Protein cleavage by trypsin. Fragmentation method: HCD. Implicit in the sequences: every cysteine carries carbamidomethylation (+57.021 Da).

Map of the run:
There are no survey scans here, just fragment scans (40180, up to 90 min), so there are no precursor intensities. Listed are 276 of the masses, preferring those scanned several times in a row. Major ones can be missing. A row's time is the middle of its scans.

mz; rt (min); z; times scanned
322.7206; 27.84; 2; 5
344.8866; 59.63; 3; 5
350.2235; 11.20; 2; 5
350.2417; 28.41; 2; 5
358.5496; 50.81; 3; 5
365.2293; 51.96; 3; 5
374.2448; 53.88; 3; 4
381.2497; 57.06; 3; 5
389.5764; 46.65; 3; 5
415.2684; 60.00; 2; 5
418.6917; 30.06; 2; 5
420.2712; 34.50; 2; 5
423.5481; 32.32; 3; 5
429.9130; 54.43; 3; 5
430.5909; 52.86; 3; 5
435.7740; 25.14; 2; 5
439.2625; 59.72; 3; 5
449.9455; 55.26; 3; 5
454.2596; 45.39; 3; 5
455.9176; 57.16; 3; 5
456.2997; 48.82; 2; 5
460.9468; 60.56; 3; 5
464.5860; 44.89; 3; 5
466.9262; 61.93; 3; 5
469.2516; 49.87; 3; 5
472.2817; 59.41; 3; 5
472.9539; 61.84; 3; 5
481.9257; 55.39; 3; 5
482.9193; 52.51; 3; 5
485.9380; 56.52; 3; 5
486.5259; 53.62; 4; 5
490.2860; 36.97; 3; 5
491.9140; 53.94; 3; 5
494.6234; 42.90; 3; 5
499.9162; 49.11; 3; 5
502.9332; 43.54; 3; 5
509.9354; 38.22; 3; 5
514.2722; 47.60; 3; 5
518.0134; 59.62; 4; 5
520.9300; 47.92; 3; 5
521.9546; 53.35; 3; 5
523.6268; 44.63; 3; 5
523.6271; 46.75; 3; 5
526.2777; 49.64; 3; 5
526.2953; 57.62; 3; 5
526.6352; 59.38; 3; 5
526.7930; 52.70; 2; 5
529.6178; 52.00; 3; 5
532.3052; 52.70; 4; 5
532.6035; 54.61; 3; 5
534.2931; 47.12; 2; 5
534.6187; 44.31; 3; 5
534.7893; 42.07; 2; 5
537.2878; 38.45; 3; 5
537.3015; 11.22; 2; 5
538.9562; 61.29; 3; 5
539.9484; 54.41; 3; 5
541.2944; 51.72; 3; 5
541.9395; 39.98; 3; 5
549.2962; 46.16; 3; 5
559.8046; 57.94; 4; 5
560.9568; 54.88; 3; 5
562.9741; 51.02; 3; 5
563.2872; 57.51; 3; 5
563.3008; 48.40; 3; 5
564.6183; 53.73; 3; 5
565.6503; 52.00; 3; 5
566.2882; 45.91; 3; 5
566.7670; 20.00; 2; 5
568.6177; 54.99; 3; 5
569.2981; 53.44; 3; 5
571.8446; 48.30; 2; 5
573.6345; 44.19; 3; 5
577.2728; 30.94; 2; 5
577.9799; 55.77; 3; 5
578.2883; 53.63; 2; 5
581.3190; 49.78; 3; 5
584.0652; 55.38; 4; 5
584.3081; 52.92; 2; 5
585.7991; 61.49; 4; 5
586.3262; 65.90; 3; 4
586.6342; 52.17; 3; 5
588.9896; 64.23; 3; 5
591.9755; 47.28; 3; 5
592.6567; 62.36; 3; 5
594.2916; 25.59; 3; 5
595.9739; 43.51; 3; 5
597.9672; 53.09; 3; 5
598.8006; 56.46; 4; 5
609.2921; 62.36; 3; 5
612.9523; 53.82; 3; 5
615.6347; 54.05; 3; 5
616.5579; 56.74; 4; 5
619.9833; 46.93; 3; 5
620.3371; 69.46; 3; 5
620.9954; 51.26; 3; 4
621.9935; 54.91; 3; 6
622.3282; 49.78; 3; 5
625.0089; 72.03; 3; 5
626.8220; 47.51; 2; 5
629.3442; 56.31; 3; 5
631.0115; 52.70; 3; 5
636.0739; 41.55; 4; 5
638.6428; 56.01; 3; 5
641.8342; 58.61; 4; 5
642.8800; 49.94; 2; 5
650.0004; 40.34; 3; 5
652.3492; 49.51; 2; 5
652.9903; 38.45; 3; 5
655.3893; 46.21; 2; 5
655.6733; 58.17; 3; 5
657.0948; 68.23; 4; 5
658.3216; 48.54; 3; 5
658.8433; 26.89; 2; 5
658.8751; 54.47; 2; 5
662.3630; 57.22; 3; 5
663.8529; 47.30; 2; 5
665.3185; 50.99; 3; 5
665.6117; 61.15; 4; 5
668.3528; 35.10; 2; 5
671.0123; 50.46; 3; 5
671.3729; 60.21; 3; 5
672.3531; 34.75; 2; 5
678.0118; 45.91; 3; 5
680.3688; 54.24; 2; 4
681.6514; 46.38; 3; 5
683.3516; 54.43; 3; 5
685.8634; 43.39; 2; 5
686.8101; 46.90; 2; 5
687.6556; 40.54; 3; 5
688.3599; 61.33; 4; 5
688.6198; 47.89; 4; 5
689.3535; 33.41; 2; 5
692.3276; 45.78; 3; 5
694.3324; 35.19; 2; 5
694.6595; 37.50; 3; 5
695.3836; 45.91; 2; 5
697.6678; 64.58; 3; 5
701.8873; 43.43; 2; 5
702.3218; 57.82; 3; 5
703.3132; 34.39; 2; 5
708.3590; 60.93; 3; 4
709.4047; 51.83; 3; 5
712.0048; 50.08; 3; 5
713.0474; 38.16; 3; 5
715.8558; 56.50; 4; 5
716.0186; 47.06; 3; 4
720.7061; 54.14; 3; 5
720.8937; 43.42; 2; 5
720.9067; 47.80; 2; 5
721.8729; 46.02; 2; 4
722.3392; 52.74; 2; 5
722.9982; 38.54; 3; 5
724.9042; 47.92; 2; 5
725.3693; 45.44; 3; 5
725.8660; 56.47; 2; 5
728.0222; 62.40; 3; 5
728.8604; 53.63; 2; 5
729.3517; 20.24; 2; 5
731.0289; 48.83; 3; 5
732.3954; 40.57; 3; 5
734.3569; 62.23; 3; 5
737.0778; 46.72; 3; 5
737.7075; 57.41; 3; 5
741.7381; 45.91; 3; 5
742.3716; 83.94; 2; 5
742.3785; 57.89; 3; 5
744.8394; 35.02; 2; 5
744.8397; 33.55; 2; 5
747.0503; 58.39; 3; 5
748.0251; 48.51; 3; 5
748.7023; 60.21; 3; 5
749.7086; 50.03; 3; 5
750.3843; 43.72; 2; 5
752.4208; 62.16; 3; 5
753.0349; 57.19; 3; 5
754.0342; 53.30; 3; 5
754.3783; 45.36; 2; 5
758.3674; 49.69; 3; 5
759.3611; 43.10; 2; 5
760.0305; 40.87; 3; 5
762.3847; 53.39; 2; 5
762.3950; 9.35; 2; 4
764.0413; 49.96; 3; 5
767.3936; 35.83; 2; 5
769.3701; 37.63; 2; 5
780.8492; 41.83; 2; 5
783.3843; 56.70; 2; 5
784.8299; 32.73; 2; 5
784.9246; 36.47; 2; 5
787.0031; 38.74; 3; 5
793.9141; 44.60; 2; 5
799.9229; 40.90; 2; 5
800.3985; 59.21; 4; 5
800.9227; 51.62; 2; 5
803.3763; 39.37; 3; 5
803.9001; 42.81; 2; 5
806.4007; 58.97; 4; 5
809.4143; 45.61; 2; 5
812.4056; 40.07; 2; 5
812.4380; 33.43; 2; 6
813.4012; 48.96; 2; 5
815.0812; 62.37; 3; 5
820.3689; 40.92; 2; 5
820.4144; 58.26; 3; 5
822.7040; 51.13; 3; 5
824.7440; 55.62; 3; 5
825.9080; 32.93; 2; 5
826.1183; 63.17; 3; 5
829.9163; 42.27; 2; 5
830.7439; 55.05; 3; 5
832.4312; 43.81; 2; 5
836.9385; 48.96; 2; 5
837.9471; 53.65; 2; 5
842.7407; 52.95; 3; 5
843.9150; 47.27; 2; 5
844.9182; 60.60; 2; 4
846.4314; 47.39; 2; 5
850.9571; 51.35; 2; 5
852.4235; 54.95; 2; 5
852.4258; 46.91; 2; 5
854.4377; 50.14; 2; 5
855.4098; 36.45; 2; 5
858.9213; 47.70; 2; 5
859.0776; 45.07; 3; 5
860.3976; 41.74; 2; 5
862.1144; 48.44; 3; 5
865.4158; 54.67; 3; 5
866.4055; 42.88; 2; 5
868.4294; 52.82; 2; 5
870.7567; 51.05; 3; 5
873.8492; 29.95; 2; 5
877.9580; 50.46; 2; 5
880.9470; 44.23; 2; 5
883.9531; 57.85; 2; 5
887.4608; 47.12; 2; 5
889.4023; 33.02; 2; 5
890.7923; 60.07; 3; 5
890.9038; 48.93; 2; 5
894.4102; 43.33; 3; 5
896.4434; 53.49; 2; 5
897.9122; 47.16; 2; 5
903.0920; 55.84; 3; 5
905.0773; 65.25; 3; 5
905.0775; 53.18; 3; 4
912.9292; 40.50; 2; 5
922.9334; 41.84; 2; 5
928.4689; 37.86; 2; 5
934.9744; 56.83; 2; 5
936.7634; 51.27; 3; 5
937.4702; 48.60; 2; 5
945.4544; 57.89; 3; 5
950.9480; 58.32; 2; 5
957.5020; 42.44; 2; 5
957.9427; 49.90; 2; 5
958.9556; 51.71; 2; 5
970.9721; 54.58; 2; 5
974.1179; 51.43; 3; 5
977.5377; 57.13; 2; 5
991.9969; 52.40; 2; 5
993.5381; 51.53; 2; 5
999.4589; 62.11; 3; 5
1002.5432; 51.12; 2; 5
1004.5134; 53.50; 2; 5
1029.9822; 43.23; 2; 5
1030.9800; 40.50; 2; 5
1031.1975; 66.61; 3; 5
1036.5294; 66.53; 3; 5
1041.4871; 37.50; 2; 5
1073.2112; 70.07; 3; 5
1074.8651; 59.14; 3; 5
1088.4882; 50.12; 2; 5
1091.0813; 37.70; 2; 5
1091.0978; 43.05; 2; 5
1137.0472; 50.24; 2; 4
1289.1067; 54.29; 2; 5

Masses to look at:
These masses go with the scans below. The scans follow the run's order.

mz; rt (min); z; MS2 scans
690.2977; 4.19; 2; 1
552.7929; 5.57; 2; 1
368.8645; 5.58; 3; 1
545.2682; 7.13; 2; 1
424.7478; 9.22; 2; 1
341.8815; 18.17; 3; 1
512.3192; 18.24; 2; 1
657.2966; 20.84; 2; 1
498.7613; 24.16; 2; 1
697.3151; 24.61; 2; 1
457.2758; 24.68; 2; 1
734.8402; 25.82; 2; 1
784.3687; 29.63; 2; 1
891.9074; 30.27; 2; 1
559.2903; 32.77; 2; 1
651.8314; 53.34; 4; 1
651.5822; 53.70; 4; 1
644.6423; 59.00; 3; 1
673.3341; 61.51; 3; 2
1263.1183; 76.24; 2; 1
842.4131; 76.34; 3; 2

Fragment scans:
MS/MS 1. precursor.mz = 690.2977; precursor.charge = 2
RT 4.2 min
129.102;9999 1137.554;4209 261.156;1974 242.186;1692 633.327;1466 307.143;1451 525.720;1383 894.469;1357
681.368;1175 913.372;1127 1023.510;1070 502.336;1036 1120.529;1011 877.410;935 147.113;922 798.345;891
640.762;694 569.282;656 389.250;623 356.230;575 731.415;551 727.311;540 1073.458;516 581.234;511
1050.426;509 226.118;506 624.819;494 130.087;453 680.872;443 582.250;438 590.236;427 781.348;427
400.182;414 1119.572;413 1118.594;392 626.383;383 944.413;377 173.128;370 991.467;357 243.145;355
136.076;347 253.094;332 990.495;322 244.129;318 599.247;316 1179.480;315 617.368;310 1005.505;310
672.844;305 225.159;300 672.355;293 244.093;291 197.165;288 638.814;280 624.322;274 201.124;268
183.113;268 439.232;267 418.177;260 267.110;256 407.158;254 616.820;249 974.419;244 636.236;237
Likeliest peptide: VTEHDAGAYECK
Probability correct: 99%
Could also be: -
Identified fragments:
129.102;9999[y(1)-18] 1137.554;4209[?] 261.156;1974[?] 242.186;1692[?] 633.327;1466[?] 307.143;1451[y(2)] 525.720;1383[y(9)^2] 894.469;1357[?]
681.368;1175[?] 913.372;1127[y(8)] 1023.510;1070[?] 502.336;1036[?] 1120.529;1011[?] 877.410;935[?] 147.113;922[y(1)] 798.345;891[y(7)]
640.762;694[y(11)^2] 569.282;656[?] 389.250;623[?] 356.230;575[?] 731.415;551[?] 727.311;540[y(6)] 1073.458;516[b(10)] 581.234;511[y(4)-18]
1050.426;509[y(9)] 226.118;506[?] 624.819;494[?] 130.087;453[y(1)-17] 680.872;443[?] 582.250;438[b(5)] 590.236;427[y(10)^2] 781.348;427[b(8)]
400.182;414[?] 1119.572;413[?] 1118.594;392[?] 626.383;383[?] 944.413;377[b(9)] 173.128;370[a(2)] 991.467;357[?] 243.145;355[?]
136.076;347[immonium Y] 253.094;332[?] 990.495;322[?] 244.129;318[?] 599.247;316[y(4)] 1179.480;315[y(10)] 617.368;310[?] 1005.505;310[?]
672.844;305[?] 225.159;300[?] 672.355;293[?] 244.093;291[internal-DAG] 197.165;288[?] 638.814;280[?] 624.322;274[?] 201.124;268[b(2)]
183.113;268[b(2)-18] 439.232;267[?] 418.177;260[y(3)-18] 267.110;256[?] 407.158;254[?] 616.820;249[?] 974.419;244[?] 636.236;237[?]
Looks chimeric with: LKNEYNDLKNK, charge 2, m/z 689.87; its peaks: b(2) 242.186, y(2) 261.156, b(3) 356.230, y(3) 389.250, y(4) 502.336, b(7) 877.410, y(7) 894.469, b(8) 990.495, y(8) 1023.510, y(9) 1137.554

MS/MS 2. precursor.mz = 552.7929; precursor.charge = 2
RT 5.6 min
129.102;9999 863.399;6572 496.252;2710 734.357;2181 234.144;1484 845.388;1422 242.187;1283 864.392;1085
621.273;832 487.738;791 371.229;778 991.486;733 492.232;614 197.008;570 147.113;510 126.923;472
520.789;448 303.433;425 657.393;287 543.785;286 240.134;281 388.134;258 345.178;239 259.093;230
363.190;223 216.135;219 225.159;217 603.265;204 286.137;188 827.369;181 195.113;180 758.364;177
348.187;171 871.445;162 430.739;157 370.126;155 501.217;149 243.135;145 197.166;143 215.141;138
Likeliest peptide: LKELEEESK
Probability correct: 99%
Could also be: -
Identified fragments:
129.102;9999[y(1)-18] 863.399;6572[y(7)] 496.252;2710[y(8)^2] 734.357;2181[y(6)] 234.144;1484[y(2)] 845.388;1422[y(7)-18] 242.187;1283[b(2)] 864.392;1085[?]
621.273;832[y(5)] 487.738;791[y(8)-17^2] 371.229;778[b(3)] 991.486;733[y(8)] 492.232;614[y(4)] 197.008;570[?] 147.113;510[y(1)] 126.923;472[?]
520.789;448[?] 303.433;425[?] 657.393;287[?] 543.785;286[parent-18^2] 240.134;281[?] 388.134;258[internal-EEE] 345.178;239[y(3)-18] 259.093;230[internal-EE]
363.190;223[y(3)] 216.135;219[y(2)-18] 225.159;217[b(2)-17] 603.265;204[y(5)-18] 286.137;188[?] 827.369;181[?] 195.113;180[?] 758.364;177[?]
348.187;171[?] 871.445;162[b(7)] 430.739;157[?] 370.126;155[internal-EEE-18] 501.217;149[internal-ELEE] 243.135;145[internal-EL] 197.166;143[?] 215.141;138[internal-EL-28]

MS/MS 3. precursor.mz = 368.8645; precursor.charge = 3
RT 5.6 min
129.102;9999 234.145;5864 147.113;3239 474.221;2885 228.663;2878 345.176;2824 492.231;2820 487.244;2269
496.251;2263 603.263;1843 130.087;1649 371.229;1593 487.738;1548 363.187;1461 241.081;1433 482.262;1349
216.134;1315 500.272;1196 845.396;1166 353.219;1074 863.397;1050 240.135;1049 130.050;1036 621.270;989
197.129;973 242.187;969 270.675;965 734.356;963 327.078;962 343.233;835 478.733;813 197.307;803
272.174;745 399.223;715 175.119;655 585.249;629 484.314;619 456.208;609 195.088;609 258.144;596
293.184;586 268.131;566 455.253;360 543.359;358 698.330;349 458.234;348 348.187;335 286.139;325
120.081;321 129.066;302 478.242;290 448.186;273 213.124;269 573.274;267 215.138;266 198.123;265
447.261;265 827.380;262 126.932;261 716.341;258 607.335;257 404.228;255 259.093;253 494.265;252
Same neutral mass as scan 2, at another charge and at about the same time. Recurring here: that scan's y(1), y(2), y(3), y(4), y(5), y(6), y(7) and y(8)^2.
Likeliest peptide: LKELEEESK
Probability correct: 99%
Could also be: -
Identified fragments:
129.102;9999[y(1)-18] 234.145;5864[y(2)] 147.113;3239[y(1)] 474.221;2885[y(4)-18] 228.663;2878[?] 345.176;2824[y(3)-18] 492.231;2820[y(4)] 487.244;2269[y(8)-18^2]
496.251;2263[y(8)^2] 603.263;1843[y(5)-18] 130.087;1649[y(1)-17] 371.229;1593[b(3)] 487.738;1548[y(8)-17^2] 363.187;1461[y(3)] 241.081;1433[internal-EE-18] 482.262;1349[?]
216.134;1315[y(2)-18] 500.272;1196[internal-KELE] 845.396;1166[y(7)-18] 353.219;1074[b(3)-18] 863.397;1050[y(7)] 240.135;1049[internal-KE-18] 130.050;1036[?] 621.270;989[y(5)]
197.129;973[?] 242.187;969[b(2)] 270.675;965[?] 734.356;963[y(6)] 327.078;962[?] 343.233;835[a(3)] 478.733;813[?] 197.307;803[?]
272.174;745[?] 399.223;715[?] 175.119;655[?] 585.249;629[?] 484.314;619[b(4)] 456.208;609[?] 195.088;609[?] 258.144;596[internal-KE]
293.184;586[?] 268.131;566[?] 455.253;360[?] 543.359;358[?] 698.330;349[?] 458.234;348[?] 348.187;335[?] 286.139;325[?]
120.081;321[?] 129.066;302[?] 478.242;290[?] 448.186;273[?] 213.124;269[?] 573.274;267[?] 215.138;266[?] 198.123;265[?]
447.261;265[?] 827.380;262[?] 126.932;261[?] 716.341;258[y(6)-18] 607.335;257[?] 404.228;255[?] 259.093;253[internal-EE] 494.265;252[?]

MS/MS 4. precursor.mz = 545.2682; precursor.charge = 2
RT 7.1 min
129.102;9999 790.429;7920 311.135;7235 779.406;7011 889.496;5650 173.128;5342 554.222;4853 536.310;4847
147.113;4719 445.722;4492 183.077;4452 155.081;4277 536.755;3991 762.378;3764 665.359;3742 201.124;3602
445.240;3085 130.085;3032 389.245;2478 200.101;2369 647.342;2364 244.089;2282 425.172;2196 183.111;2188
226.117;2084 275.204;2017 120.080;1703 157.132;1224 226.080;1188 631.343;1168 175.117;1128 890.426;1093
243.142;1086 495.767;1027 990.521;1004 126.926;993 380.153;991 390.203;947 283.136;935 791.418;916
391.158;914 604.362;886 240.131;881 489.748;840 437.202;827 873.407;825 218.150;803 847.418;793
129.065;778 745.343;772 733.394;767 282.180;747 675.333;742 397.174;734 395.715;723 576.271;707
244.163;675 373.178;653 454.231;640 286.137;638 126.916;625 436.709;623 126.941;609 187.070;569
Likeliest peptide: (pyro)-QAQNEFNKK
Probability correct: 99%
Could also be: -
Identified fragments:
129.102;9999[y(1)-18] 790.429;7920[?] 311.135;7235[b(3)] 779.406;7011[y(6)] 889.496;5650[?] 173.128;5342[?] 554.222;4853[b(5)] 536.310;4847[y(4)]
147.113;4719[y(1)] 445.722;4492[y(7)-17^2] 183.077;4452[b(2)] 155.081;4277[a(2)] 536.755;3991[parent-17^2] 762.378;3764[y(6)-17] 665.359;3742[y(5)] 201.124;3602[?]
445.240;3085[?] 130.085;3032[y(1)-17] 389.245;2478[y(3)] 200.101;2369[internal-AQ] 647.342;2364[y(5)-18] 244.089;2282[internal-NE] 425.172;2196[b(4)] 183.111;2188[?]
226.117;2084[?] 275.204;2017[y(2)] 120.080;1703[immonium F] 157.132;1224[?] 226.080;1188[internal-NE-18] 631.343;1168[?] 175.117;1128[?] 890.426;1093[y(7)-17]
243.142;1086[internal-NK] 495.767;1027[?] 990.521;1004[?] 126.926;993[?] 380.153;991[?] 390.203;947[y(6)^2] 283.136;935[a(3)] 791.418;916[?]
391.158;914[internal-NEF] 604.362;886[?] 240.131;881[?] 489.748;840[y(8)^2] 437.202;827[?] 873.407;825[?] 218.150;803[?] 847.418;793[?]
129.065;778[?] 745.343;772[?] 733.394;767[?] 282.180;747[?] 675.333;742[?] 397.174;734[?] 395.715;723[?] 576.271;707[?]
244.163;675[?] 373.178;653[?] 454.231;640[y(7)^2] 286.137;638[?] 126.916;625[?] 436.709;623[?] 126.941;609[?] 187.070;569[?]

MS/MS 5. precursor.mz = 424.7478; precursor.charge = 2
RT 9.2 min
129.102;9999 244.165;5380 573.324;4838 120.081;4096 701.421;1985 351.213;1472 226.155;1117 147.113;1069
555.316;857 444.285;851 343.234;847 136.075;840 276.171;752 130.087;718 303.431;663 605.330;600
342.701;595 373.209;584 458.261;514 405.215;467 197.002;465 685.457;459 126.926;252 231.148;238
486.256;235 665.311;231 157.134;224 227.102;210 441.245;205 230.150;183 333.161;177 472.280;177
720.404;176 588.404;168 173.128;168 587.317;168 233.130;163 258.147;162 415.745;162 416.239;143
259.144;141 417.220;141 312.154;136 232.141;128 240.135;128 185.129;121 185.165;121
Likeliest peptide: FKESLPK
Probability correct: 75%
Could also be: -
Identified fragments:
129.102;9999[y(1)-18] 244.165;5380[y(2)] 573.324;4838[y(5)] 120.081;4096[immonium F] 701.421;1985[y(6)] 351.213;1472[y(6)^2] 226.155;1117[y(2)-18] 147.113;1069[y(1)]
555.316;857[y(5)-18] 444.285;851[y(4)] 343.234;847[?] 136.075;840[?] 276.171;752[b(2)] 130.087;718[y(1)-17] 303.431;663[?] 605.330;600[b(5)]
342.701;595[y(6)-17^2] 373.209;584[?] 458.261;514[internal-KESL] 405.215;467[b(3)] 197.002;465[?] 685.457;459[?] 126.926;252[?] 231.148;238[?]
486.256;235[?] 665.311;231[?] 157.134;224[?] 227.102;210[?] 441.245;205[?] 230.150;183[internal-KE-28] 333.161;177[?] 472.280;177[?]
720.404;176[?] 588.404;168[?] 173.128;168[?] 587.317;168[b(5)-18] 233.130;163[?] 258.147;162[internal-KE] 415.745;162[parent-18^2] 416.239;143[parent-17^2]
259.144;141[b(2)-17] 417.220;141[?] 312.154;136[?] 232.141;128[?] 240.135;128[internal-KE-18] 185.129;121[?] 185.165;121[?]

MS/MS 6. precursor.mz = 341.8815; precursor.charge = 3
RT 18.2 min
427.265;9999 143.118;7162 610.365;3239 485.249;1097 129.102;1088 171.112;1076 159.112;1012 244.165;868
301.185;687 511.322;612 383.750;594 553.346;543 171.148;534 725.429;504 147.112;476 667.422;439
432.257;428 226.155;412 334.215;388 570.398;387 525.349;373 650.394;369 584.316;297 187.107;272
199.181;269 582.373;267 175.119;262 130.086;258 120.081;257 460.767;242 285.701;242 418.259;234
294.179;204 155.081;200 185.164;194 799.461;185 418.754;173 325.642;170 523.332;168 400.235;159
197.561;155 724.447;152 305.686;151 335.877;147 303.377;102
Likeliest peptide: GLSVRPLGPK
Probability correct: 99%
Could also be: -
Identified fragments:
427.265;9999[y(8)^2] 143.118;7162[a(2)] 610.365;3239[b(6)] 485.249;1097[?] 129.102;1088[y(1)-18] 171.112;1076[b(2)] 159.112;1012[internal-SV-28] 244.165;868[y(2)]
301.185;687[y(3)] 511.322;612[y(5)] 383.750;594[y(7)^2] 553.346;543[?] 171.148;534[?] 725.429;504[?] 147.112;476[y(1)] 667.422;439[y(6)]
432.257;428[?] 226.155;412[y(2)-18] 334.215;388[y(6)^2] 570.398;387[?] 525.349;373[?] 650.394;369[y(6)-17] 584.316;297[?] 187.107;272[internal-SV]
199.181;269[?] 582.373;267[a(6)] 175.119;262[?] 130.086;258[y(1)-17] 120.081;257[?] 460.767;242[?] 285.701;242[?] 418.259;234[y(8)-18^2]
294.179;204[?] 155.081;200[internal-GP] 185.164;194[?] 799.461;185[?] 418.754;173[y(8)-17^2] 325.642;170[?] 523.332;168[?] 400.235;159[?]
197.561;155[?] 724.447;152[?] 305.686;151[b(6)^2] 335.877;147[parent-18^3] 303.377;102[?]

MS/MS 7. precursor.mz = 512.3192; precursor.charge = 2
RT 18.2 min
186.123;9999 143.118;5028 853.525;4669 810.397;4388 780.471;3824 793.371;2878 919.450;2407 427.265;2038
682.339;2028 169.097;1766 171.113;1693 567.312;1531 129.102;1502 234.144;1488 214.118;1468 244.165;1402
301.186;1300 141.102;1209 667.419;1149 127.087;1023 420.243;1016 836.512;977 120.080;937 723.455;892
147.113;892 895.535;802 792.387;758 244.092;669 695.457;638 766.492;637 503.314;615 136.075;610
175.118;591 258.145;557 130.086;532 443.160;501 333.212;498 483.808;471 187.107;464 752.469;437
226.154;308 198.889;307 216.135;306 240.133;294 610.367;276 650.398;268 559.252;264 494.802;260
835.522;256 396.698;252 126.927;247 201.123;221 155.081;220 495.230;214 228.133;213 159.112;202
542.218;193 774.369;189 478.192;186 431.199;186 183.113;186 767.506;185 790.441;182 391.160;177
The same neutral mass as scan 6, at another charge and at about the same time. Recurring here: that scan's b(2), b(6), y(1), y(2), y(3), y(6) and y(8)^2.
Likeliest peptide: GLSVRPLGPK
Probability correct: 99%
Could also be: -
Identified fragments:
186.123;9999[?] 143.118;5028[a(2)] 853.525;4669[y(8)] 810.397;4388[?] 780.471;3824[b(8)] 793.371;2878[?] 919.450;2407[?] 427.265;2038[y(8)^2]
682.339;2028[?] 169.097;1766[?] 171.113;1693[b(2)] 567.312;1531[?] 129.102;1502[y(1)-18] 234.144;1488[?] 214.118;1468[?] 244.165;1402[y(2)]
301.186;1300[y(3)] 141.102;1209[?] 667.419;1149[y(6)] 127.087;1023[?] 420.243;1016[?] 836.512;977[?] 120.080;937[?] 723.455;892[b(7)]
147.113;892[y(1)] 895.535;802[?] 792.387;758[?] 244.092;669[?] 695.457;638[a(7)] 766.492;637[y(7)] 503.314;615[parent-18^2] 136.075;610[?]
175.118;591[?] 258.145;557[b(3)] 130.086;532[y(1)-17] 443.160;501[?] 333.212;498[?] 483.808;471[y(9)^2] 187.107;464[?] 752.469;437[?]
226.154;308[y(2)-18] 198.889;307[?] 216.135;306[?] 240.133;294[b(3)-18] 610.367;276[b(6)] 650.398;268[y(6)-17] 559.252;264[?] 494.802;260[?]
835.522;256[y(8)-18] 396.698;252[?] 126.927;247[?] 201.123;221[?] 155.081;220[?] 495.230;214[?] 228.133;213[?] 159.112;202[?]
542.218;193[?] 774.369;189[?] 478.192;186[?] 431.199;186[?] 183.113;186[?] 767.506;185[?] 790.441;182[?] 391.160;177[?]
Looks chimeric with: NVQDFSVSK, charge 2, m/z 512.26; its peaks: b(2) 214.118, y(2) 234.144, y(3) 333.212, y(4) 420.243, y(5) 567.312, y(6) 682.339, y(7) 810.397

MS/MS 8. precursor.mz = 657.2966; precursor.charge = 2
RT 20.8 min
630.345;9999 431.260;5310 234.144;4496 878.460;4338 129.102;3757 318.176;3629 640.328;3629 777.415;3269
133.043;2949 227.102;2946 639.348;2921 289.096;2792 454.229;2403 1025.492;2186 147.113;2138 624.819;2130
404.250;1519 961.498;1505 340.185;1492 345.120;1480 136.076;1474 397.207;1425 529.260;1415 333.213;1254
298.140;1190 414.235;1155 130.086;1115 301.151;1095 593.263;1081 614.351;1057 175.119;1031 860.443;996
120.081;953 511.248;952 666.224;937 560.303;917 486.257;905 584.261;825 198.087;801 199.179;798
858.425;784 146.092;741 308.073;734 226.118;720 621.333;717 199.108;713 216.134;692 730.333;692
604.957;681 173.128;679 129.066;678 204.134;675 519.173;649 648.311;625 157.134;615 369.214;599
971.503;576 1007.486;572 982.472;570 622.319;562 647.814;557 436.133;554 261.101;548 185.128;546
Likeliest peptide: AGCM(ox)TFPEAVSK
Probability correct: 99%
Could also be: -
Identified fragments:
630.345;9999[y(6)] 431.260;5310[?] 234.144;4496[y(2)] 878.460;4338[y(8)] 129.102;3757[y(1)-18] 318.176;3629[?] 640.328;3629[?] 777.415;3269[y(7)]
133.043;2949[immonium C(cam)] 227.102;2946[?] 639.348;2921[?] 289.096;2792[b(3)] 454.229;2403[?] 1025.492;2186[y(9)] 147.113;2138[y(1)] 624.819;2130[?]
404.250;1519[y(4)] 961.498;1505[y(9)-64] 340.185;1492[?] 345.120;1480[?] 136.076;1474[?] 397.207;1425[internal-PEAV] 529.260;1415[?] 333.213;1254[y(3)]
298.140;1190[internal-PEA] 414.235;1155[?] 130.086;1115[y(1)-17] 301.151;1095[?] 593.263;1081[y(10)^2] 614.351;1057[?] 175.119;1031[?] 860.443;996[y(8)-18]
120.081;953[immonium F] 511.248;952[?] 666.224;937[?] 560.303;917[?] 486.257;905[?] 584.261;825[y(10)-18^2] 198.087;801[?] 199.179;798[?]
858.425;784[?] 146.092;741[?] 308.073;734[?] 226.118;720[?] 621.333;717[?] 199.108;713[?] 216.134;692[y(2)-18] 730.333;692[?]
604.957;681[?] 173.128;679[?] 129.066;678[b(2)] 204.134;675[?] 519.173;649[b(5)-18] 648.311;625[?] 157.134;615[?] 369.214;599[?]
971.503;576[?] 1007.486;572[y(9)-18] 982.472;570[?] 622.319;562[?] 647.814;557[?] 436.133;554[b(4)] 261.101;548[a(3)] 185.128;546[?]

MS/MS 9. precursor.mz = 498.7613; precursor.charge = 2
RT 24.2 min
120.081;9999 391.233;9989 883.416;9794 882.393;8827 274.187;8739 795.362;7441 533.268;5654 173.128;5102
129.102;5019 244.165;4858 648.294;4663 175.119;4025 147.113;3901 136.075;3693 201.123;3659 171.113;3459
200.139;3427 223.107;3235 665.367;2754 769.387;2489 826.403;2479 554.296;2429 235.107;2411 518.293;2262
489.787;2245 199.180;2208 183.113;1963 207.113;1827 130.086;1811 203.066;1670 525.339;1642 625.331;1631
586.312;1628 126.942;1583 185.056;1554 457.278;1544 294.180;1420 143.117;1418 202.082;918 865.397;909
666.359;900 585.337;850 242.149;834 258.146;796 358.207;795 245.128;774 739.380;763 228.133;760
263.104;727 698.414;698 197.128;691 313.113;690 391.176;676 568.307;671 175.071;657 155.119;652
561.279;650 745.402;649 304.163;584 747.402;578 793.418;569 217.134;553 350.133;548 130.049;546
Likeliest peptide: LGSNAYPFK
Probability correct: 99%
Could also be: -
Identified fragments:
120.081;9999[immonium F] 391.233;9989[y(3)] 883.416;9794[y(8)] 882.393;8827[?] 274.187;8739[?] 795.362;7441[?] 533.268;5654[?] 173.128;5102[?]
129.102;5019[y(1)-18] 244.165;4858[?] 648.294;4663[?] 175.119;4025[?] 147.113;3901[y(1)] 136.075;3693[immonium Y] 201.123;3659[?] 171.113;3459[b(2)]
200.139;3427[?] 223.107;3235[?] 665.367;2754[?] 769.387;2489[?] 826.403;2479[y(7)] 554.296;2429[y(4)] 235.107;2411[?] 518.293;2262[?]
489.787;2245[?] 199.180;2208[?] 183.113;1963[?] 207.113;1827[?] 130.086;1811[y(1)-17] 203.066;1670[?] 525.339;1642[?] 625.331;1631[y(5)]
586.312;1628[?] 126.942;1583[?] 185.056;1554[?] 457.278;1544[?] 294.180;1420[y(2)] 143.117;1418[a(2)] 202.082;918[?] 865.397;909[?]
666.359;900[?] 585.337;850[?] 242.149;834[?] 258.146;796[b(3)] 358.207;795[?] 245.128;774[?] 739.380;763[y(6)] 228.133;760[?]
263.104;727[?] 698.414;698[?] 197.128;691[?] 313.113;690[?] 391.176;676[?] 568.307;671[?] 175.071;657[?] 155.119;652[?]
561.279;650[?] 745.402;649[?] 304.163;584[?] 747.402;578[?] 793.418;569[?] 217.134;553[?] 350.133;548[?] 130.049;546[?]

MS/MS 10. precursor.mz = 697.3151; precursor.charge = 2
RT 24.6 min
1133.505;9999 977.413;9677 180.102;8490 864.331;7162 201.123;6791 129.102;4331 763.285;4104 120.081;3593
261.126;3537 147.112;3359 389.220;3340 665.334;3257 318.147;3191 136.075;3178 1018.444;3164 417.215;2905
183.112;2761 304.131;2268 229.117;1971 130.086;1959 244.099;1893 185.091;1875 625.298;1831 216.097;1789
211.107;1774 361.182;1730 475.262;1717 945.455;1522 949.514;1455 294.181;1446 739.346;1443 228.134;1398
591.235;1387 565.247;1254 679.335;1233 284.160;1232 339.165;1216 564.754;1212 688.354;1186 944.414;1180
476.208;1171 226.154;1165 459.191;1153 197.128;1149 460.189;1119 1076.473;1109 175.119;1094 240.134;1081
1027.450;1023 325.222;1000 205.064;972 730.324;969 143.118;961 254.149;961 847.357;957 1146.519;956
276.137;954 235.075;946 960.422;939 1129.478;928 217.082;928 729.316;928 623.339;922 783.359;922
Likeliest peptide: IM(ox)GVLTGDDDEGR
Probability correct: 99%
Could also be: -
Identified fragments:
1133.505;9999[y(11)] 977.413;9677[y(9)] 180.102;8490[?] 864.331;7162[y(8)] 201.123;6791[?] 129.102;4331[?] 763.285;4104[y(7)] 120.081;3593[?]
261.126;3537[b(2)] 147.112;3359[?] 389.220;3340[a(4)] 665.334;3257[?] 318.147;3191[b(3)] 136.075;3178[?] 1018.444;3164[?] 417.215;2905[b(4)]
183.112;2761[?] 304.131;2268[internal-M(ox)GV] 229.117;1971[?] 130.086;1959[?] 244.099;1893[?] 185.091;1875[?] 625.298;1831[?] 216.097;1789[?]
211.107;1774[?] 361.182;1730[y(3)] 475.262;1717[?] 945.455;1522[?] 949.514;1455[?] 294.181;1446[?] 739.346;1443[?] 228.134;1398[?]
591.235;1387[y(5)] 565.247;1254[?] 679.335;1233[?] 284.160;1232[?] 339.165;1216[?] 564.754;1212[?] 688.354;1186[?] 944.414;1180[?]
476.208;1171[y(4)] 226.154;1165[?] 459.191;1153[?] 197.128;1149[b(2)-64] 460.189;1119[?] 1076.473;1109[y(10)] 175.119;1094[y(1)] 240.134;1081[?]
1027.450;1023[?] 325.222;1000[?] 205.064;972[?] 730.324;969[?] 143.118;961[?] 254.149;961[b(3)-64] 847.357;957[?] 1146.519;956[?]
276.137;954[?] 235.075;946[?] 960.422;939[?] 1129.478;928[?] 217.082;928[?] 729.316;928[?] 623.339;922[?] 783.359;922[?]

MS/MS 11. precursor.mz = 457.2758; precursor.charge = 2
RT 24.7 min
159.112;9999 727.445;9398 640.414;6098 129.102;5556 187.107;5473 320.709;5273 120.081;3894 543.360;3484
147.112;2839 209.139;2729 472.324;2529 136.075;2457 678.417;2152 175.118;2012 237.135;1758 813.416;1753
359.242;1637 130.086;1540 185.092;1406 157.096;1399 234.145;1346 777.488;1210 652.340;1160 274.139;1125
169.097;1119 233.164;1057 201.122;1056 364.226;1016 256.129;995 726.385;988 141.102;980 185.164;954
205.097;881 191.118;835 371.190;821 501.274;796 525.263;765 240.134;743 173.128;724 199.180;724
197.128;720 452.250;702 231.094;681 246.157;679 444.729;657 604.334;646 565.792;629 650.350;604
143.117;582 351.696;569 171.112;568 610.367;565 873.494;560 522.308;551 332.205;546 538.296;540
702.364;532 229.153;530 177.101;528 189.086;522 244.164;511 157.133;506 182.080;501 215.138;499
Likeliest peptide: SVSPALIAR
Probability correct: 99%
Could also be: -
Identified fragments:
159.112;9999[a(2)] 727.445;9398[y(7)] 640.414;6098[y(6)] 129.102;5556[?] 187.107;5473[b(2)] 320.709;5273[y(6)^2] 120.081;3894[?] 543.360;3484[y(5)]
147.112;2839[?] 209.139;2729[?] 472.324;2529[y(4)] 136.075;2457[?] 678.417;2152[?] 175.118;2012[y(1)] 237.135;1758[?] 813.416;1753[?]
359.242;1637[y(3)] 130.086;1540[?] 185.092;1406[internal-SP] 157.096;1399[internal-SP-28] 234.145;1346[?] 777.488;1210[?] 652.340;1160[?] 274.139;1125[b(3)]
169.097;1119[b(2)-18] 233.164;1057[?] 201.122;1056[?] 364.226;1016[y(7)^2] 256.129;995[b(3)-18] 726.385;988[?] 141.102;980[?] 185.164;954[?]
205.097;881[?] 191.118;835[?] 371.190;821[b(4)] 501.274;796[?] 525.263;765[?] 240.134;743[?] 173.128;724[?] 199.180;724[?]
197.128;720[?] 452.250;702[?] 231.094;681[?] 246.157;679[y(2)] 444.729;657[?] 604.334;646[?] 565.792;629[?] 650.350;604[?]
143.117;582[?] 351.696;569[?] 171.112;568[?] 610.367;565[?] 873.494;560[?] 522.308;551[?] 332.205;546[?] 538.296;540[?]
702.364;532[?] 229.153;530[?] 177.101;528[?] 189.086;522[?] 244.164;511[?] 157.133;506[?] 182.080;501[?] 215.138;499[?]
Looks chimeric with: HVLLFASK, charge 2, m/z 457.77; its peaks: y(1) 147.112, y(2) 234.145, b(2) 237.135, y(4) 452.250, b(5) 610.367, y(6) 678.417, y(7) 777.488

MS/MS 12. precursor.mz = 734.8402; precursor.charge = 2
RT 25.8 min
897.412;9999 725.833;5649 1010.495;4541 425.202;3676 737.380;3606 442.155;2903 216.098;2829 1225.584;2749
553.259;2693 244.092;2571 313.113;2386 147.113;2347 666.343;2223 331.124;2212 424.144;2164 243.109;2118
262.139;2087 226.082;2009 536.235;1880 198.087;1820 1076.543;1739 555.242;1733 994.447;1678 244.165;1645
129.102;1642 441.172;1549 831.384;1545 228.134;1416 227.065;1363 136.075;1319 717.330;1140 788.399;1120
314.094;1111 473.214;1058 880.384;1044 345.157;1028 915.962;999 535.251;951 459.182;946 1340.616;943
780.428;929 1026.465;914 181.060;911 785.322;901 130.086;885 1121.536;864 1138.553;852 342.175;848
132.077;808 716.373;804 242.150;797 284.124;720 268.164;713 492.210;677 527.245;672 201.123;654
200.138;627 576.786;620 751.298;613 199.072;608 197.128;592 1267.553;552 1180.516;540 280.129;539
Likeliest peptide: no peptide assigned

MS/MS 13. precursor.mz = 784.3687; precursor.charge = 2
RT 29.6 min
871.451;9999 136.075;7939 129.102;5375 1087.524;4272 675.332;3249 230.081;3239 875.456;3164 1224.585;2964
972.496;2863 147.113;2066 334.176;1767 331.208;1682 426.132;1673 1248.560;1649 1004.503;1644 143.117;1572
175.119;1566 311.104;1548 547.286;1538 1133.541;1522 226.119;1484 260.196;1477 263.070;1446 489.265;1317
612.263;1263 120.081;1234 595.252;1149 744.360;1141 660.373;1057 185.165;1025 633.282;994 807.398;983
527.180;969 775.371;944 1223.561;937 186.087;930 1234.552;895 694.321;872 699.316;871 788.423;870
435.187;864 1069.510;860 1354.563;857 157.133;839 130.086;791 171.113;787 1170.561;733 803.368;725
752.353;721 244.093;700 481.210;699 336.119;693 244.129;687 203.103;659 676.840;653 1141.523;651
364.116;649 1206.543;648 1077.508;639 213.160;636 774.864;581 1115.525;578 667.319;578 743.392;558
Likeliest peptide: GIYM(ox)DTPVGENDIK
Probability correct: 99%
Could also be: -
Identified fragments:
871.451;9999[y(8)] 136.075;7939[immonium Y] 129.102;5375[y(1)-18] 1087.524;4272[y(10)] 675.332;3249[y(6)] 230.081;3239[?] 875.456;3164[?] 1224.585;2964[?]
972.496;2863[y(9)] 147.113;2066[y(1)] 334.176;1767[b(3)] 331.208;1682[?] 426.132;1673[internal-YM(ox)D] 1248.560;1649[?] 1004.503;1644[?] 143.117;1572[a(2)]
175.119;1566[?] 311.104;1548[internal-YM(ox)] 547.286;1538[?] 1133.541;1522[?] 226.119;1484[?] 260.196;1477[y(2)] 263.070;1446[internal-M(ox)D] 489.265;1317[y(4)]
612.263;1263[internal-PVGEND] 120.081;1234[?] 595.252;1149[?] 744.360;1141[?] 660.373;1057[?] 185.165;1025[?] 633.282;994[?] 807.398;983[?]
527.180;969[internal-YM(ox)DT] 775.371;944[?] 1223.561;937[?] 186.087;930[?] 1234.552;895[y(11)] 694.321;872[?] 699.316;871[y(12)^2] 788.423;870[?]
435.187;864[?] 1069.510;860[y(10)-18] 1354.563;857[?] 157.133;839[?] 130.086;791[y(1)-17] 171.113;787[b(2)] 1170.561;733[y(11)-64] 803.368;725[?]
752.353;721[?] 244.093;700[internal-EN] 481.210;699[b(4)] 336.119;693[?] 244.129;687[?] 203.103;659[?] 676.840;653[?] 1141.523;651[?]
364.116;649[internal-M(ox)DT] 1206.543;648[?] 1077.508;639[?] 213.160;636[?] 774.864;581[?] 1115.525;578[?] 667.319;578[y(12)-64^2] 743.392;558[?]

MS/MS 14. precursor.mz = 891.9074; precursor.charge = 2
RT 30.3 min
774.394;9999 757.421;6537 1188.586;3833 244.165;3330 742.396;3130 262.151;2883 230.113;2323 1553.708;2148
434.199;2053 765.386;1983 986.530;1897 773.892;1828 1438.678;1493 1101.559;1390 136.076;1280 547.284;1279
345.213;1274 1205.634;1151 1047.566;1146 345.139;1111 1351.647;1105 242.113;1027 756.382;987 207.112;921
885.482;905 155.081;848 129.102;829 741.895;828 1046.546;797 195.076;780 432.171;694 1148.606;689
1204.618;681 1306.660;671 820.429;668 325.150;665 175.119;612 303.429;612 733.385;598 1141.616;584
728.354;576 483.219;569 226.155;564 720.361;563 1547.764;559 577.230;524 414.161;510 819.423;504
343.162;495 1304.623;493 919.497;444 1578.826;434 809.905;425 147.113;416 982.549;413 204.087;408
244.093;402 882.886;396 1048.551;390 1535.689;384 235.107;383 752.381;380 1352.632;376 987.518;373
Likeliest peptide: TQDSYSDTQPLLGDSR
Probability correct: 99%
Could also be: -
Identified fragments:
774.394;9999[?] 757.421;6537[y(7)] 1188.586;3833[y(11)] 244.165;3330[?] 742.396;3130[?] 262.151;2883[y(2)] 230.113;2323[b(2)] 1553.708;2148[y(14)]
434.199;2053[y(4)] 765.386;1983[?] 986.530;1897[y(9)] 773.892;1828[?] 1438.678;1493[y(13)] 1101.559;1390[y(10)] 136.076;1280[immonium Y] 547.284;1279[y(5)]
345.213;1274[?] 1205.634;1151[?] 1047.566;1146[?] 345.139;1111[b(3)] 1351.647;1105[y(12)] 242.113;1027[?] 756.382;987[?] 207.112;921[?]
885.482;905[y(8)] 155.081;848[?] 129.102;829[?] 741.895;828[?] 1046.546;797[?] 195.076;780[?] 432.171;694[b(4)] 1148.606;689[?]
1204.618;681[?] 1306.660;671[?] 820.429;668[?] 325.150;665[?] 175.119;612[y(1)] 303.429;612[?] 733.385;598[?] 1141.616;584[?]
728.354;576[?] 483.219;569[?] 226.155;564[?] 720.361;563[?] 1547.764;559[?] 577.230;524[b(5)-18] 414.161;510[b(4)-18] 819.423;504[?]
343.162;495[?] 1304.623;493[?] 919.497;444[?] 1578.826;434[?] 809.905;425[?] 147.113;416[?] 982.549;413[?] 204.087;408[?]
244.093;402[internal-QD] 882.886;396[?] 1048.551;390[?] 1535.689;384[y(14)-18] 235.107;383[?] 752.381;380[?] 1352.632;376[?] 987.518;373[?]
Looks chimeric with: YAPGSTGTGAVVM(ox)EVTPK, charge 2, m/z 890.94; its peaks: y(1) 147.113, b(2) 235.107, y(2) 244.165, y(3) 345.213, y(6) 720.361, y(7) 819.423, y(12) 1204.618

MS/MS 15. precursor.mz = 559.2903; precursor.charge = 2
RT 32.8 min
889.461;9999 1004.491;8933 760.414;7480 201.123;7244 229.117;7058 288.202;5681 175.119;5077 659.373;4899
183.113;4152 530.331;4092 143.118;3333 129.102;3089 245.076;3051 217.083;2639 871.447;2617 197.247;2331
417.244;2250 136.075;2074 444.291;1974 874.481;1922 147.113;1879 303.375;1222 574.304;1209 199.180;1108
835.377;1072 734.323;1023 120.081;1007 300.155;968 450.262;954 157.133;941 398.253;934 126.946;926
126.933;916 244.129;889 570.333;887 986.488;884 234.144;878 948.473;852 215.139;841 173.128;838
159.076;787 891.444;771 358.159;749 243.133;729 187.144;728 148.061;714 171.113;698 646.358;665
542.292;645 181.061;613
Likeliest peptide: LDETELEIR
Probability correct: 99%
Could also be: -
Identified fragments:
889.461;9999[y(7)] 1004.491;8933[y(8)] 760.414;7480[y(6)] 201.123;7244[a(2)] 229.117;7058[b(2)] 288.202;5681[y(2)] 175.119;5077[y(1)] 659.373;4899[y(5)]
183.113;4152[?] 530.331;4092[y(4)] 143.118;3333[?] 129.102;3089[?] 245.076;3051[internal-DE] 217.083;2639[internal-DE-28] 871.447;2617[y(7)-18] 197.247;2331[?]
417.244;2250[y(3)] 136.075;2074[?] 444.291;1974[?] 874.481;1922[?] 147.113;1879[?] 303.375;1222[?] 574.304;1209[?] 199.180;1108[?]
835.377;1072[?] 734.323;1023[?] 120.081;1007[?] 300.155;968[?] 450.262;954[?] 157.133;941[?] 398.253;934[?] 126.946;926[?]
126.933;916[?] 244.129;889[?] 570.333;887[?] 986.488;884[y(8)-18] 234.144;878[?] 948.473;852[?] 215.139;841[internal-EL-28] 173.128;838[?]
159.076;787[?] 891.444;771[?] 358.159;749[b(3)] 243.133;729[internal-EL] 187.144;728[?] 148.061;714[?] 171.113;698[?] 646.358;665[?]
542.292;645[?] 181.061;613[?]

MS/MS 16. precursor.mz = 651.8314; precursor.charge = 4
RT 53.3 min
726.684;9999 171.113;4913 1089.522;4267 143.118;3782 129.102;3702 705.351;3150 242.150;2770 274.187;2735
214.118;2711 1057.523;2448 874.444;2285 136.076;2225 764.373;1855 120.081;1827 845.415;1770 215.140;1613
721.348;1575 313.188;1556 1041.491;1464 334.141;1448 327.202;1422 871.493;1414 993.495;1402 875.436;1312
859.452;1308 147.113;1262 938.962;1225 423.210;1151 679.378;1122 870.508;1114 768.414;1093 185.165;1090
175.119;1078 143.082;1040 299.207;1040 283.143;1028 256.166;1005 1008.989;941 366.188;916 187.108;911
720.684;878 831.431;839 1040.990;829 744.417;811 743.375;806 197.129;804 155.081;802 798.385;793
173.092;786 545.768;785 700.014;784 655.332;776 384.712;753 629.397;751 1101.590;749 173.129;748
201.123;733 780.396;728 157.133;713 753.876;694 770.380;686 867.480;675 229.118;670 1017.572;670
Likeliest peptide: VAAALPGM(ox)ESTSDKQNKDDLIEVR with an M+1 precursor
Probability correct: 90%
Could also be: VAAALP(ox)GMESTSDKQNKDDLIEVR with an M+1 precursor [5%]
The site of the modification is ambiguous.
Identified fragments (top candidate):
726.684;9999[y(19)^3] 171.113;4913[b(2)] 1089.522;4267[y(19)^2] 143.118;3782[a(2)] 129.102;3702[?] 705.351;3150[?] 242.150;2770[b(3)] 274.187;2735[y(2)]
214.118;2711[internal-AAA] 1057.523;2448[y(19)-64^2] 874.444;2285[y(15)^2] 136.076;2225[?] 764.373;1855[y(20)^3] 120.081;1827[?] 845.415;1770[?] 215.140;1613[?]
721.348;1575[?] 313.188;1556[b(4)] 1041.491;1464[y(18)^2 iso1] 334.141;1448[?] 327.202;1422[internal-AAAL] 871.493;1414[?] 993.495;1402[?] 875.436;1312[?]
859.452;1308[y(7)] 147.113;1262[?] 938.962;1225[y(16)^2] 423.210;1151[?] 679.378;1122[y(11)^2] 870.508;1114[?] 768.414;1093[?] 185.165;1090[?]
175.119;1078[y(1)] 143.082;1040[internal-AA] 299.207;1040[?] 283.143;1028[?] 256.166;1005[internal-AAL] 1008.989;941[y(18)-64^2] 366.188;916[?] 187.108;911[?]
720.684;878[?] 831.431;839[?] 1040.990;829[y(18)^2] 744.417;811[y(6)] 743.375;806[?] 197.129;804[?] 155.081;802[internal-PG] 798.385;793[?]
173.092;786[?] 545.768;785[?] 700.014;784[?] 655.332;776[?] 384.712;753[?] 629.397;751[y(5)] 1101.590;749[y(9)] 173.129;748[?]
201.123;733[internal-DL-28] 780.396;728[y(13)^2] 157.133;713[?] 753.876;694[?] 770.380;686[?] 867.480;675[?] 229.118;670[internal-DL] 1017.572;670[?]

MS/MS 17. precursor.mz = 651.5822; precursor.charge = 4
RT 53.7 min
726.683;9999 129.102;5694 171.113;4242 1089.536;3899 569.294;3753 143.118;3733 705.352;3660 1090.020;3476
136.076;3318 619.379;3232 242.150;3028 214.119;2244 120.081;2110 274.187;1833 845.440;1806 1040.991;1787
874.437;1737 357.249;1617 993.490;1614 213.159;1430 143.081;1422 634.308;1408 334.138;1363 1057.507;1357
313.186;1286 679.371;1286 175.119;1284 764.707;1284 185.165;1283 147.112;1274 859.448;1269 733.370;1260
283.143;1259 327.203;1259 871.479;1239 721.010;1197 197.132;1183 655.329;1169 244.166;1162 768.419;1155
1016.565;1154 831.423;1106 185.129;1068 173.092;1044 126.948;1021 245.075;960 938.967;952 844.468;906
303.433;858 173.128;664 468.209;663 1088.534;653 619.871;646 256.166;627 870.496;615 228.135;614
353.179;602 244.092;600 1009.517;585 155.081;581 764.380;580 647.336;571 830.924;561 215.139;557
Likeliest peptide: VAAALPGM(ox)ESTSDKQNKDDLIEVR
Probability correct: 99%
Could also be: -
Identified fragments:
726.683;9999[y(19)^3] 129.102;5694[?] 171.113;4242[b(2)] 1089.536;3899[?] 569.294;3753[?] 143.118;3733[a(2)] 705.352;3660[?] 1090.020;3476[?]
136.076;3318[?] 619.379;3232[?] 242.150;3028[b(3)] 214.119;2244[internal-AAA] 120.081;2110[?] 274.187;1833[y(2)] 845.440;1806[?] 1040.991;1787[y(18)^2]
874.437;1737[y(15)^2] 357.249;1617[?] 993.490;1614[?] 213.159;1430[?] 143.081;1422[?] 634.308;1408[?] 334.138;1363[?] 1057.507;1357[?]
313.186;1286[b(4)] 679.371;1286[y(11)^2] 175.119;1284[y(1)] 764.707;1284[?] 185.165;1283[?] 147.112;1274[?] 859.448;1269[y(7)] 733.370;1260[?]
283.143;1259[?] 327.203;1259[internal-AAAL] 871.479;1239[?] 721.010;1197[?] 197.132;1183[?] 655.329;1169[?] 244.166;1162[?] 768.419;1155[?]
1016.565;1154[?] 831.423;1106[y(14)^2 iso1] 185.129;1068[?] 173.092;1044[?] 126.948;1021[?] 245.075;960[?] 938.967;952[y(16)^2] 844.468;906[?]
303.433;858[?] 173.128;664[?] 468.209;663[?] 1088.534;653[?] 619.871;646[?] 256.166;627[internal-AAL] 870.496;615[?] 228.135;614[?]
353.179;602[?] 244.092;600[?] 1009.517;585[?] 155.081;581[?] 764.380;580[y(20)^3] 647.336;571[?] 830.924;561[y(14)^2] 215.139;557[?]

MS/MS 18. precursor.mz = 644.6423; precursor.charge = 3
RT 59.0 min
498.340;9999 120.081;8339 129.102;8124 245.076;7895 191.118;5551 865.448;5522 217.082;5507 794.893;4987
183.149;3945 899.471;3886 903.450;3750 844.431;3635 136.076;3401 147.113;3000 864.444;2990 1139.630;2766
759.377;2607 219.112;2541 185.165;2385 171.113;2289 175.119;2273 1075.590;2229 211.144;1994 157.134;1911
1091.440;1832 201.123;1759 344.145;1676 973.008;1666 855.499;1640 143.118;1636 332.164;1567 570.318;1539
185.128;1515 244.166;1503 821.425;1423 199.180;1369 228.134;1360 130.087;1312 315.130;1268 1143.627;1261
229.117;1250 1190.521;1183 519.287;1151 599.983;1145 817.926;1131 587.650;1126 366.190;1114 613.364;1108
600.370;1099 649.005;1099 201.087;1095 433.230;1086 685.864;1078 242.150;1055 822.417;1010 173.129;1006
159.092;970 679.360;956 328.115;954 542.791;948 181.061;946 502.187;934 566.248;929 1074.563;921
Likeliest peptide: DEVACDVCKELDPLIR
Probability correct: 99%
Could also be: -
Identified fragments:
498.340;9999[y(4)] 120.081;8339[?] 129.102;8124[?] 245.076;7895[b(2)] 191.118;5551[?] 865.448;5522[?] 217.082;5507[a(2)] 794.893;4987[y(13)^2]
183.149;3945[?] 899.471;3886[?] 903.450;3750[?] 844.431;3635[y(14)^2] 136.076;3401[?] 147.113;3000[?] 864.444;2990[?] 1139.630;2766[?]
759.377;2607[y(12)^2] 219.112;2541[?] 185.165;2385[?] 171.113;2289[?] 175.119;2273[y(1)] 1075.590;2229[?] 211.144;1994[?] 157.134;1911[?]
1091.440;1832[?] 201.123;1759[?] 344.145;1676[b(3)] 973.008;1666[?] 855.499;1640[y(7)] 143.118;1636[?] 332.164;1567[?] 570.318;1539[?]
185.128;1515[?] 244.166;1503[?] 821.425;1423[?] 199.180;1369[?] 228.134;1360[?] 130.087;1312[?] 315.130;1268[?] 1143.627;1261[y(9)]
229.117;1250[?] 1190.521;1183[?] 519.287;1151[?] 599.983;1145[?] 817.926;1131[?] 587.650;1126[?] 366.190;1114[?] 613.364;1108[y(5)]
600.370;1099[?] 649.005;1099[?] 201.087;1095[?] 433.230;1086[?] 685.864;1078[?] 242.150;1055[?] 822.417;1010[?] 173.129;1006[?]
159.092;970[?] 679.360;956[y(11)^2] 328.115;954[?] 542.791;948[?] 181.061;946[?] 502.187;934[?] 566.248;929[?] 1074.563;921[?]

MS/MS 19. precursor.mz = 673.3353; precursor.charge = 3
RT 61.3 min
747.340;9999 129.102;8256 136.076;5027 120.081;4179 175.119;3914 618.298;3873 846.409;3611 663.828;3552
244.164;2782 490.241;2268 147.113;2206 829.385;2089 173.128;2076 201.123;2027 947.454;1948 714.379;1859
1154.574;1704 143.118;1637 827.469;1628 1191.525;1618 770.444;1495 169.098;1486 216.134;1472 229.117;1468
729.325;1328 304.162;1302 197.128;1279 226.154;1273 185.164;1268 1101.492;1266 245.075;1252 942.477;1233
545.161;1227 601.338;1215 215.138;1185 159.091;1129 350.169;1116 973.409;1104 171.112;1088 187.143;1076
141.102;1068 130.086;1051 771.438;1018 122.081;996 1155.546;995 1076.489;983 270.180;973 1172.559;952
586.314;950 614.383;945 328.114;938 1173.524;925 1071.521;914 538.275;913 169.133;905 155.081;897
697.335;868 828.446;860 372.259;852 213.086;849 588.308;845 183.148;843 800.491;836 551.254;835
Likeliest peptide: none found

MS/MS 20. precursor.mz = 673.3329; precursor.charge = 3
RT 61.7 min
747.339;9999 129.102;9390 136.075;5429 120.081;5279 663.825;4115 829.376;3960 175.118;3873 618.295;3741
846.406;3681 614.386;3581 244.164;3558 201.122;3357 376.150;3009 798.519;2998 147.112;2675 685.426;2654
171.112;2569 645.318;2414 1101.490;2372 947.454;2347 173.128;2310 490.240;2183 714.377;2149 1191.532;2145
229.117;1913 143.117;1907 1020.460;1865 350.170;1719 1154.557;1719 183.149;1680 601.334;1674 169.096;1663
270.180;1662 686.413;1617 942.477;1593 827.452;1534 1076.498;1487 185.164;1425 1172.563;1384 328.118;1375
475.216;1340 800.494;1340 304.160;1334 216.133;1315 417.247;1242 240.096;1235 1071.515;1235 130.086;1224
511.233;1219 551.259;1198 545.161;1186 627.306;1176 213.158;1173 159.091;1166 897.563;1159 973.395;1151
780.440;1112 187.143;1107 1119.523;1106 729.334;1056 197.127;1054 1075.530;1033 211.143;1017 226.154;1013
Likeliest peptide: no peptide assigned

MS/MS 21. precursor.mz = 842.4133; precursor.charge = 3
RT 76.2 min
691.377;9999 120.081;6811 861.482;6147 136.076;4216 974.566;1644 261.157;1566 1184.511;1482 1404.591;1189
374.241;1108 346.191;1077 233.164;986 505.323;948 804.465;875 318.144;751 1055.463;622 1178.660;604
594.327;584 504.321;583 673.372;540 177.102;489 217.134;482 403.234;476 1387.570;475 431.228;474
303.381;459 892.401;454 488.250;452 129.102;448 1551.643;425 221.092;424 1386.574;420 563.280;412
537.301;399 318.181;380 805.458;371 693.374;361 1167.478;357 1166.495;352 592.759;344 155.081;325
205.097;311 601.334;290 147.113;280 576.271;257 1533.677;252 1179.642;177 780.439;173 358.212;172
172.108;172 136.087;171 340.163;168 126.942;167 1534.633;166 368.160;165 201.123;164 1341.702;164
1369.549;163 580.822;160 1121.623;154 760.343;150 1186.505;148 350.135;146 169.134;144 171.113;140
Likeliest peptide: LFGEETTNYEYGFLGLPGYLGGK
Probability correct: 99%
Could also be: -
Identified fragments:
691.377;9999[y(7)] 120.081;6811[immonium F] 861.482;6147[y(9)] 136.076;4216[immonium Y] 974.566;1644[y(10)] 261.157;1566[b(2)] 1184.511;1482[b(10)] 1404.591;1189[b(12)]
374.241;1108[y(4)] 346.191;1077[y(7)^2] 233.164;986[a(2)] 505.323;948[?] 804.465;875[y(8)] 318.144;751[internal-PGY] 1055.463;622[b(9)] 1178.660;604[y(12)]
594.327;584[y(6)] 504.321;583[?] 673.372;540[?] 177.102;489[internal-FG-28] 217.134;482[?] 403.234;476[?] 1387.570;475[b(12)-17] 431.228;474[internal-LPGY]
303.381;459[?] 892.401;454[b(8)] 488.250;452[internal-PGYLG] 129.102;448[y(1)-18] 1551.643;425[b(13)] 221.092;424[internal-YG] 1386.574;420[b(12)-18] 563.280;412[?]
537.301;399[y(5)] 318.181;380[b(3)] 805.458;371[?] 693.374;361[?] 1167.478;357[b(10)-17] 1166.495;352[b(10)-18] 592.759;344[?] 155.081;325[internal-PG]
205.097;311[internal-FG] 601.334;290[?] 147.113;280[y(1)] 576.271;257[b(5)] 1533.677;252[b(13)-18] 1179.642;177[?] 780.439;173[?] 358.212;172[?]
172.108;172[?] 136.087;171[?] 340.163;168[?] 126.942;167[?] 1534.633;166[b(13)-17] 368.160;165[internal-YGF] 201.123;164[?] 1341.702;164[y(13)]
1369.549;163[?] 580.822;160[?] 1121.623;154[y(11)] 760.343;150[b(7)-18] 1186.505;148[?] 350.135;146[internal-EYG] 169.134;144[?] 171.113;140[internal-LG]

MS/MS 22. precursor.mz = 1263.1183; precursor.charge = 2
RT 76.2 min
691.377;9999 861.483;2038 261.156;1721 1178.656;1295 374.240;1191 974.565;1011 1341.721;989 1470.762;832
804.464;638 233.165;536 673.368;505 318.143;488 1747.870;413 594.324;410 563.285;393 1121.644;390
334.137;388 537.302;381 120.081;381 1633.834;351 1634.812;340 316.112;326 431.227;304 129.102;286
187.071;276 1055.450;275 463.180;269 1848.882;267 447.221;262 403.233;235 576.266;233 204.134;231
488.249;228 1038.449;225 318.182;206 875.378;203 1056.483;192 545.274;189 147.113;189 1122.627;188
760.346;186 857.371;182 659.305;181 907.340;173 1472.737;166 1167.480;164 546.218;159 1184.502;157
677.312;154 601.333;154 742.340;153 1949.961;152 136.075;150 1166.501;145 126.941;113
The same neutral mass as scan 21, in a different charge state and at about the same time. Shared peaks include that scan's y(6), y(7), y(8), y(9), y(10), y(11), y(12) and y(13).
Likeliest peptide: LFGEETTNYEYGFLGLPGYLGGK
Probability correct: 99%
Could also be: -
Identified fragments:
691.377;9999[y(7)] 861.483;2038[y(9)] 261.156;1721[b(2)] 1178.656;1295[y(12)] 374.240;1191[y(4)] 974.565;1011[y(10)] 1341.721;989[y(13)] 1470.762;832[y(14)]
804.464;638[y(8)] 233.165;536[a(2)] 673.368;505[?] 318.143;488[internal-PGY] 1747.870;413[y(16)] 594.324;410[y(6)] 563.285;393[?] 1121.644;390[y(11)]
334.137;388[internal-FGE] 537.302;381[y(5)] 120.081;381[immonium F] 1633.834;351[y(15)] 1634.812;340[?] 316.112;326[internal-GEE] 431.227;304[internal-LPGY] 129.102;286[y(1)-18]
187.071;276[internal-GE] 1055.450;275[?] 463.180;269[internal-FGEE] 1848.882;267[?] 447.221;262[b(4)] 403.233;235[?] 576.266;233[b(5)] 204.134;231[y(2)]
488.249;228[internal-PGYLG] 1038.449;225[b(9)-17] 318.182;206[b(3)] 875.378;203[b(8)-17] 1056.483;192[?] 545.274;189[internal-PGYLGG] 147.113;189[y(1)] 1122.627;188[?]
760.346;186[b(7)-18] 857.371;182[?] 659.305;181[b(6)-18] 907.340;173[?] 1472.737;166[?] 1167.480;164[b(10)-17] 546.218;159[?] 1184.502;157[b(10)]
677.312;154[b(6)] 601.333;154[?] 742.340;153[?] 1949.961;152[y(18)] 136.075;150[immonium Y] 1166.501;145[b(10)-18] 126.941;113[?]

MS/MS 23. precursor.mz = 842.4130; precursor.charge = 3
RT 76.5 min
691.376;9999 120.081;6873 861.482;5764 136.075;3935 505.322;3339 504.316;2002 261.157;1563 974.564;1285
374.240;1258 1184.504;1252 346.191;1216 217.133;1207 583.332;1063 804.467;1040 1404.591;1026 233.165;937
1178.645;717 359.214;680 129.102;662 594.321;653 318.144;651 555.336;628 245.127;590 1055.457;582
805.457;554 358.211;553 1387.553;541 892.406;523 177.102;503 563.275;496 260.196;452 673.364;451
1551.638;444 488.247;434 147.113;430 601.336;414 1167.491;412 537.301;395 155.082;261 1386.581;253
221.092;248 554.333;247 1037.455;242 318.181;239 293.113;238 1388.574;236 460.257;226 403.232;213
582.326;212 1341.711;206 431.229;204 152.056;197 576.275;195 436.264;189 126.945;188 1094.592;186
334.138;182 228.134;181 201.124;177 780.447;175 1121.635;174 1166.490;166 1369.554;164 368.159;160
The same precursor as scan 21 and at about the same time. The peaks in common include that scan's y(7), y(7)^2, y(8), y(9), y(10), y(11), y(12) and y(13).
Likeliest peptide: LFGEETTNYEYGFLGLPGYLGGK
Probability correct: 99%
Could also be: -
Identified fragments:
691.376;9999[y(7)] 120.081;6873[immonium F] 861.482;5764[y(9)] 136.075;3935[immonium Y] 505.322;3339[?] 504.316;2002[?] 261.157;1563[b(2)] 974.564;1285[y(10)]
374.240;1258[y(4)] 1184.504;1252[b(10)] 346.191;1216[y(7)^2] 217.133;1207[?] 583.332;1063[?] 804.467;1040[y(8)] 1404.591;1026[b(12)] 233.165;937[a(2)]
1178.645;717[y(12)] 359.214;680[?] 129.102;662[y(1)-18] 594.321;653[y(6)] 318.144;651[internal-PGY] 555.336;628[?] 245.127;590[?] 1055.457;582[b(9)]
805.457;554[?] 358.211;553[?] 1387.553;541[b(12)-17] 892.406;523[b(8)] 177.102;503[?] 563.275;496[?] 260.196;452[?] 673.364;451[?]
1551.638;444[b(13)] 488.247;434[internal-PGYLG] 147.113;430[y(1)] 601.336;414[?] 1167.491;412[b(10)-17] 537.301;395[y(5)] 155.082;261[internal-PG] 1386.581;253[b(12)-18]
221.092;248[internal-YG] 554.333;247[?] 1037.455;242[b(9)-18] 318.181;239[b(3)] 293.113;238[internal-YE] 1388.574;236[?] 460.257;226[?] 403.232;213[?]
582.326;212[?] 1341.711;206[y(13)] 431.229;204[internal-LPGY] 152.056;197[?] 576.275;195[b(5)] 436.264;189[?] 126.945;188[?] 1094.592;186[?]
334.138;182[internal-FGE] 228.134;181[internal-LGG] 201.124;177[?] 780.447;175[?] 1121.635;174[y(11)] 1166.490;166[b(10)-18] 1369.554;164[?] 368.159;160[internal-YGF]

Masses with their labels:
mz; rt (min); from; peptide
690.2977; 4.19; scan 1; VTEHDAGAYECK
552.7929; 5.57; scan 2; LKELEEESK
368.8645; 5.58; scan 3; LKELEEESK
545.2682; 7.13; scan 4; (pyro)-QAQNEFNKK
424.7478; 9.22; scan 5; FKESLPK (uncertain)
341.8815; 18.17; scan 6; GLSVRPLGPK
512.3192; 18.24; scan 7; GLSVRPLGPK
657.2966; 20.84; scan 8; AGCM(ox)TFPEAVSK
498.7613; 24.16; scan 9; LGSNAYPFK
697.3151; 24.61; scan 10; IM(ox)GVLTGDDDEGR
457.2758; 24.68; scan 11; SVSPALIAR
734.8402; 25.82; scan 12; unassigned
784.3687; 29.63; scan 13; GIYM(ox)DTPVGENDIK
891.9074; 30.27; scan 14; TQDSYSDTQPLLGDSR
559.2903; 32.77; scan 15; LDETELEIR
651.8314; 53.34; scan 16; VAAALPGM(ox)ESTSDKQNKDDLIEVR with an M+1 precursor (site uncertain)
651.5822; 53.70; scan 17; VAAALPGM(ox)ESTSDKQNKDDLIEVR
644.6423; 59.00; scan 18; DEVACDVCKELDPLIR
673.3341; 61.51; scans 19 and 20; unassigned
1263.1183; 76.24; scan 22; LFGEETTNYEYGFLGLPGYLGGK
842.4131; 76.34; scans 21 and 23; LFGEETTNYEYGFLGLPGYLGGK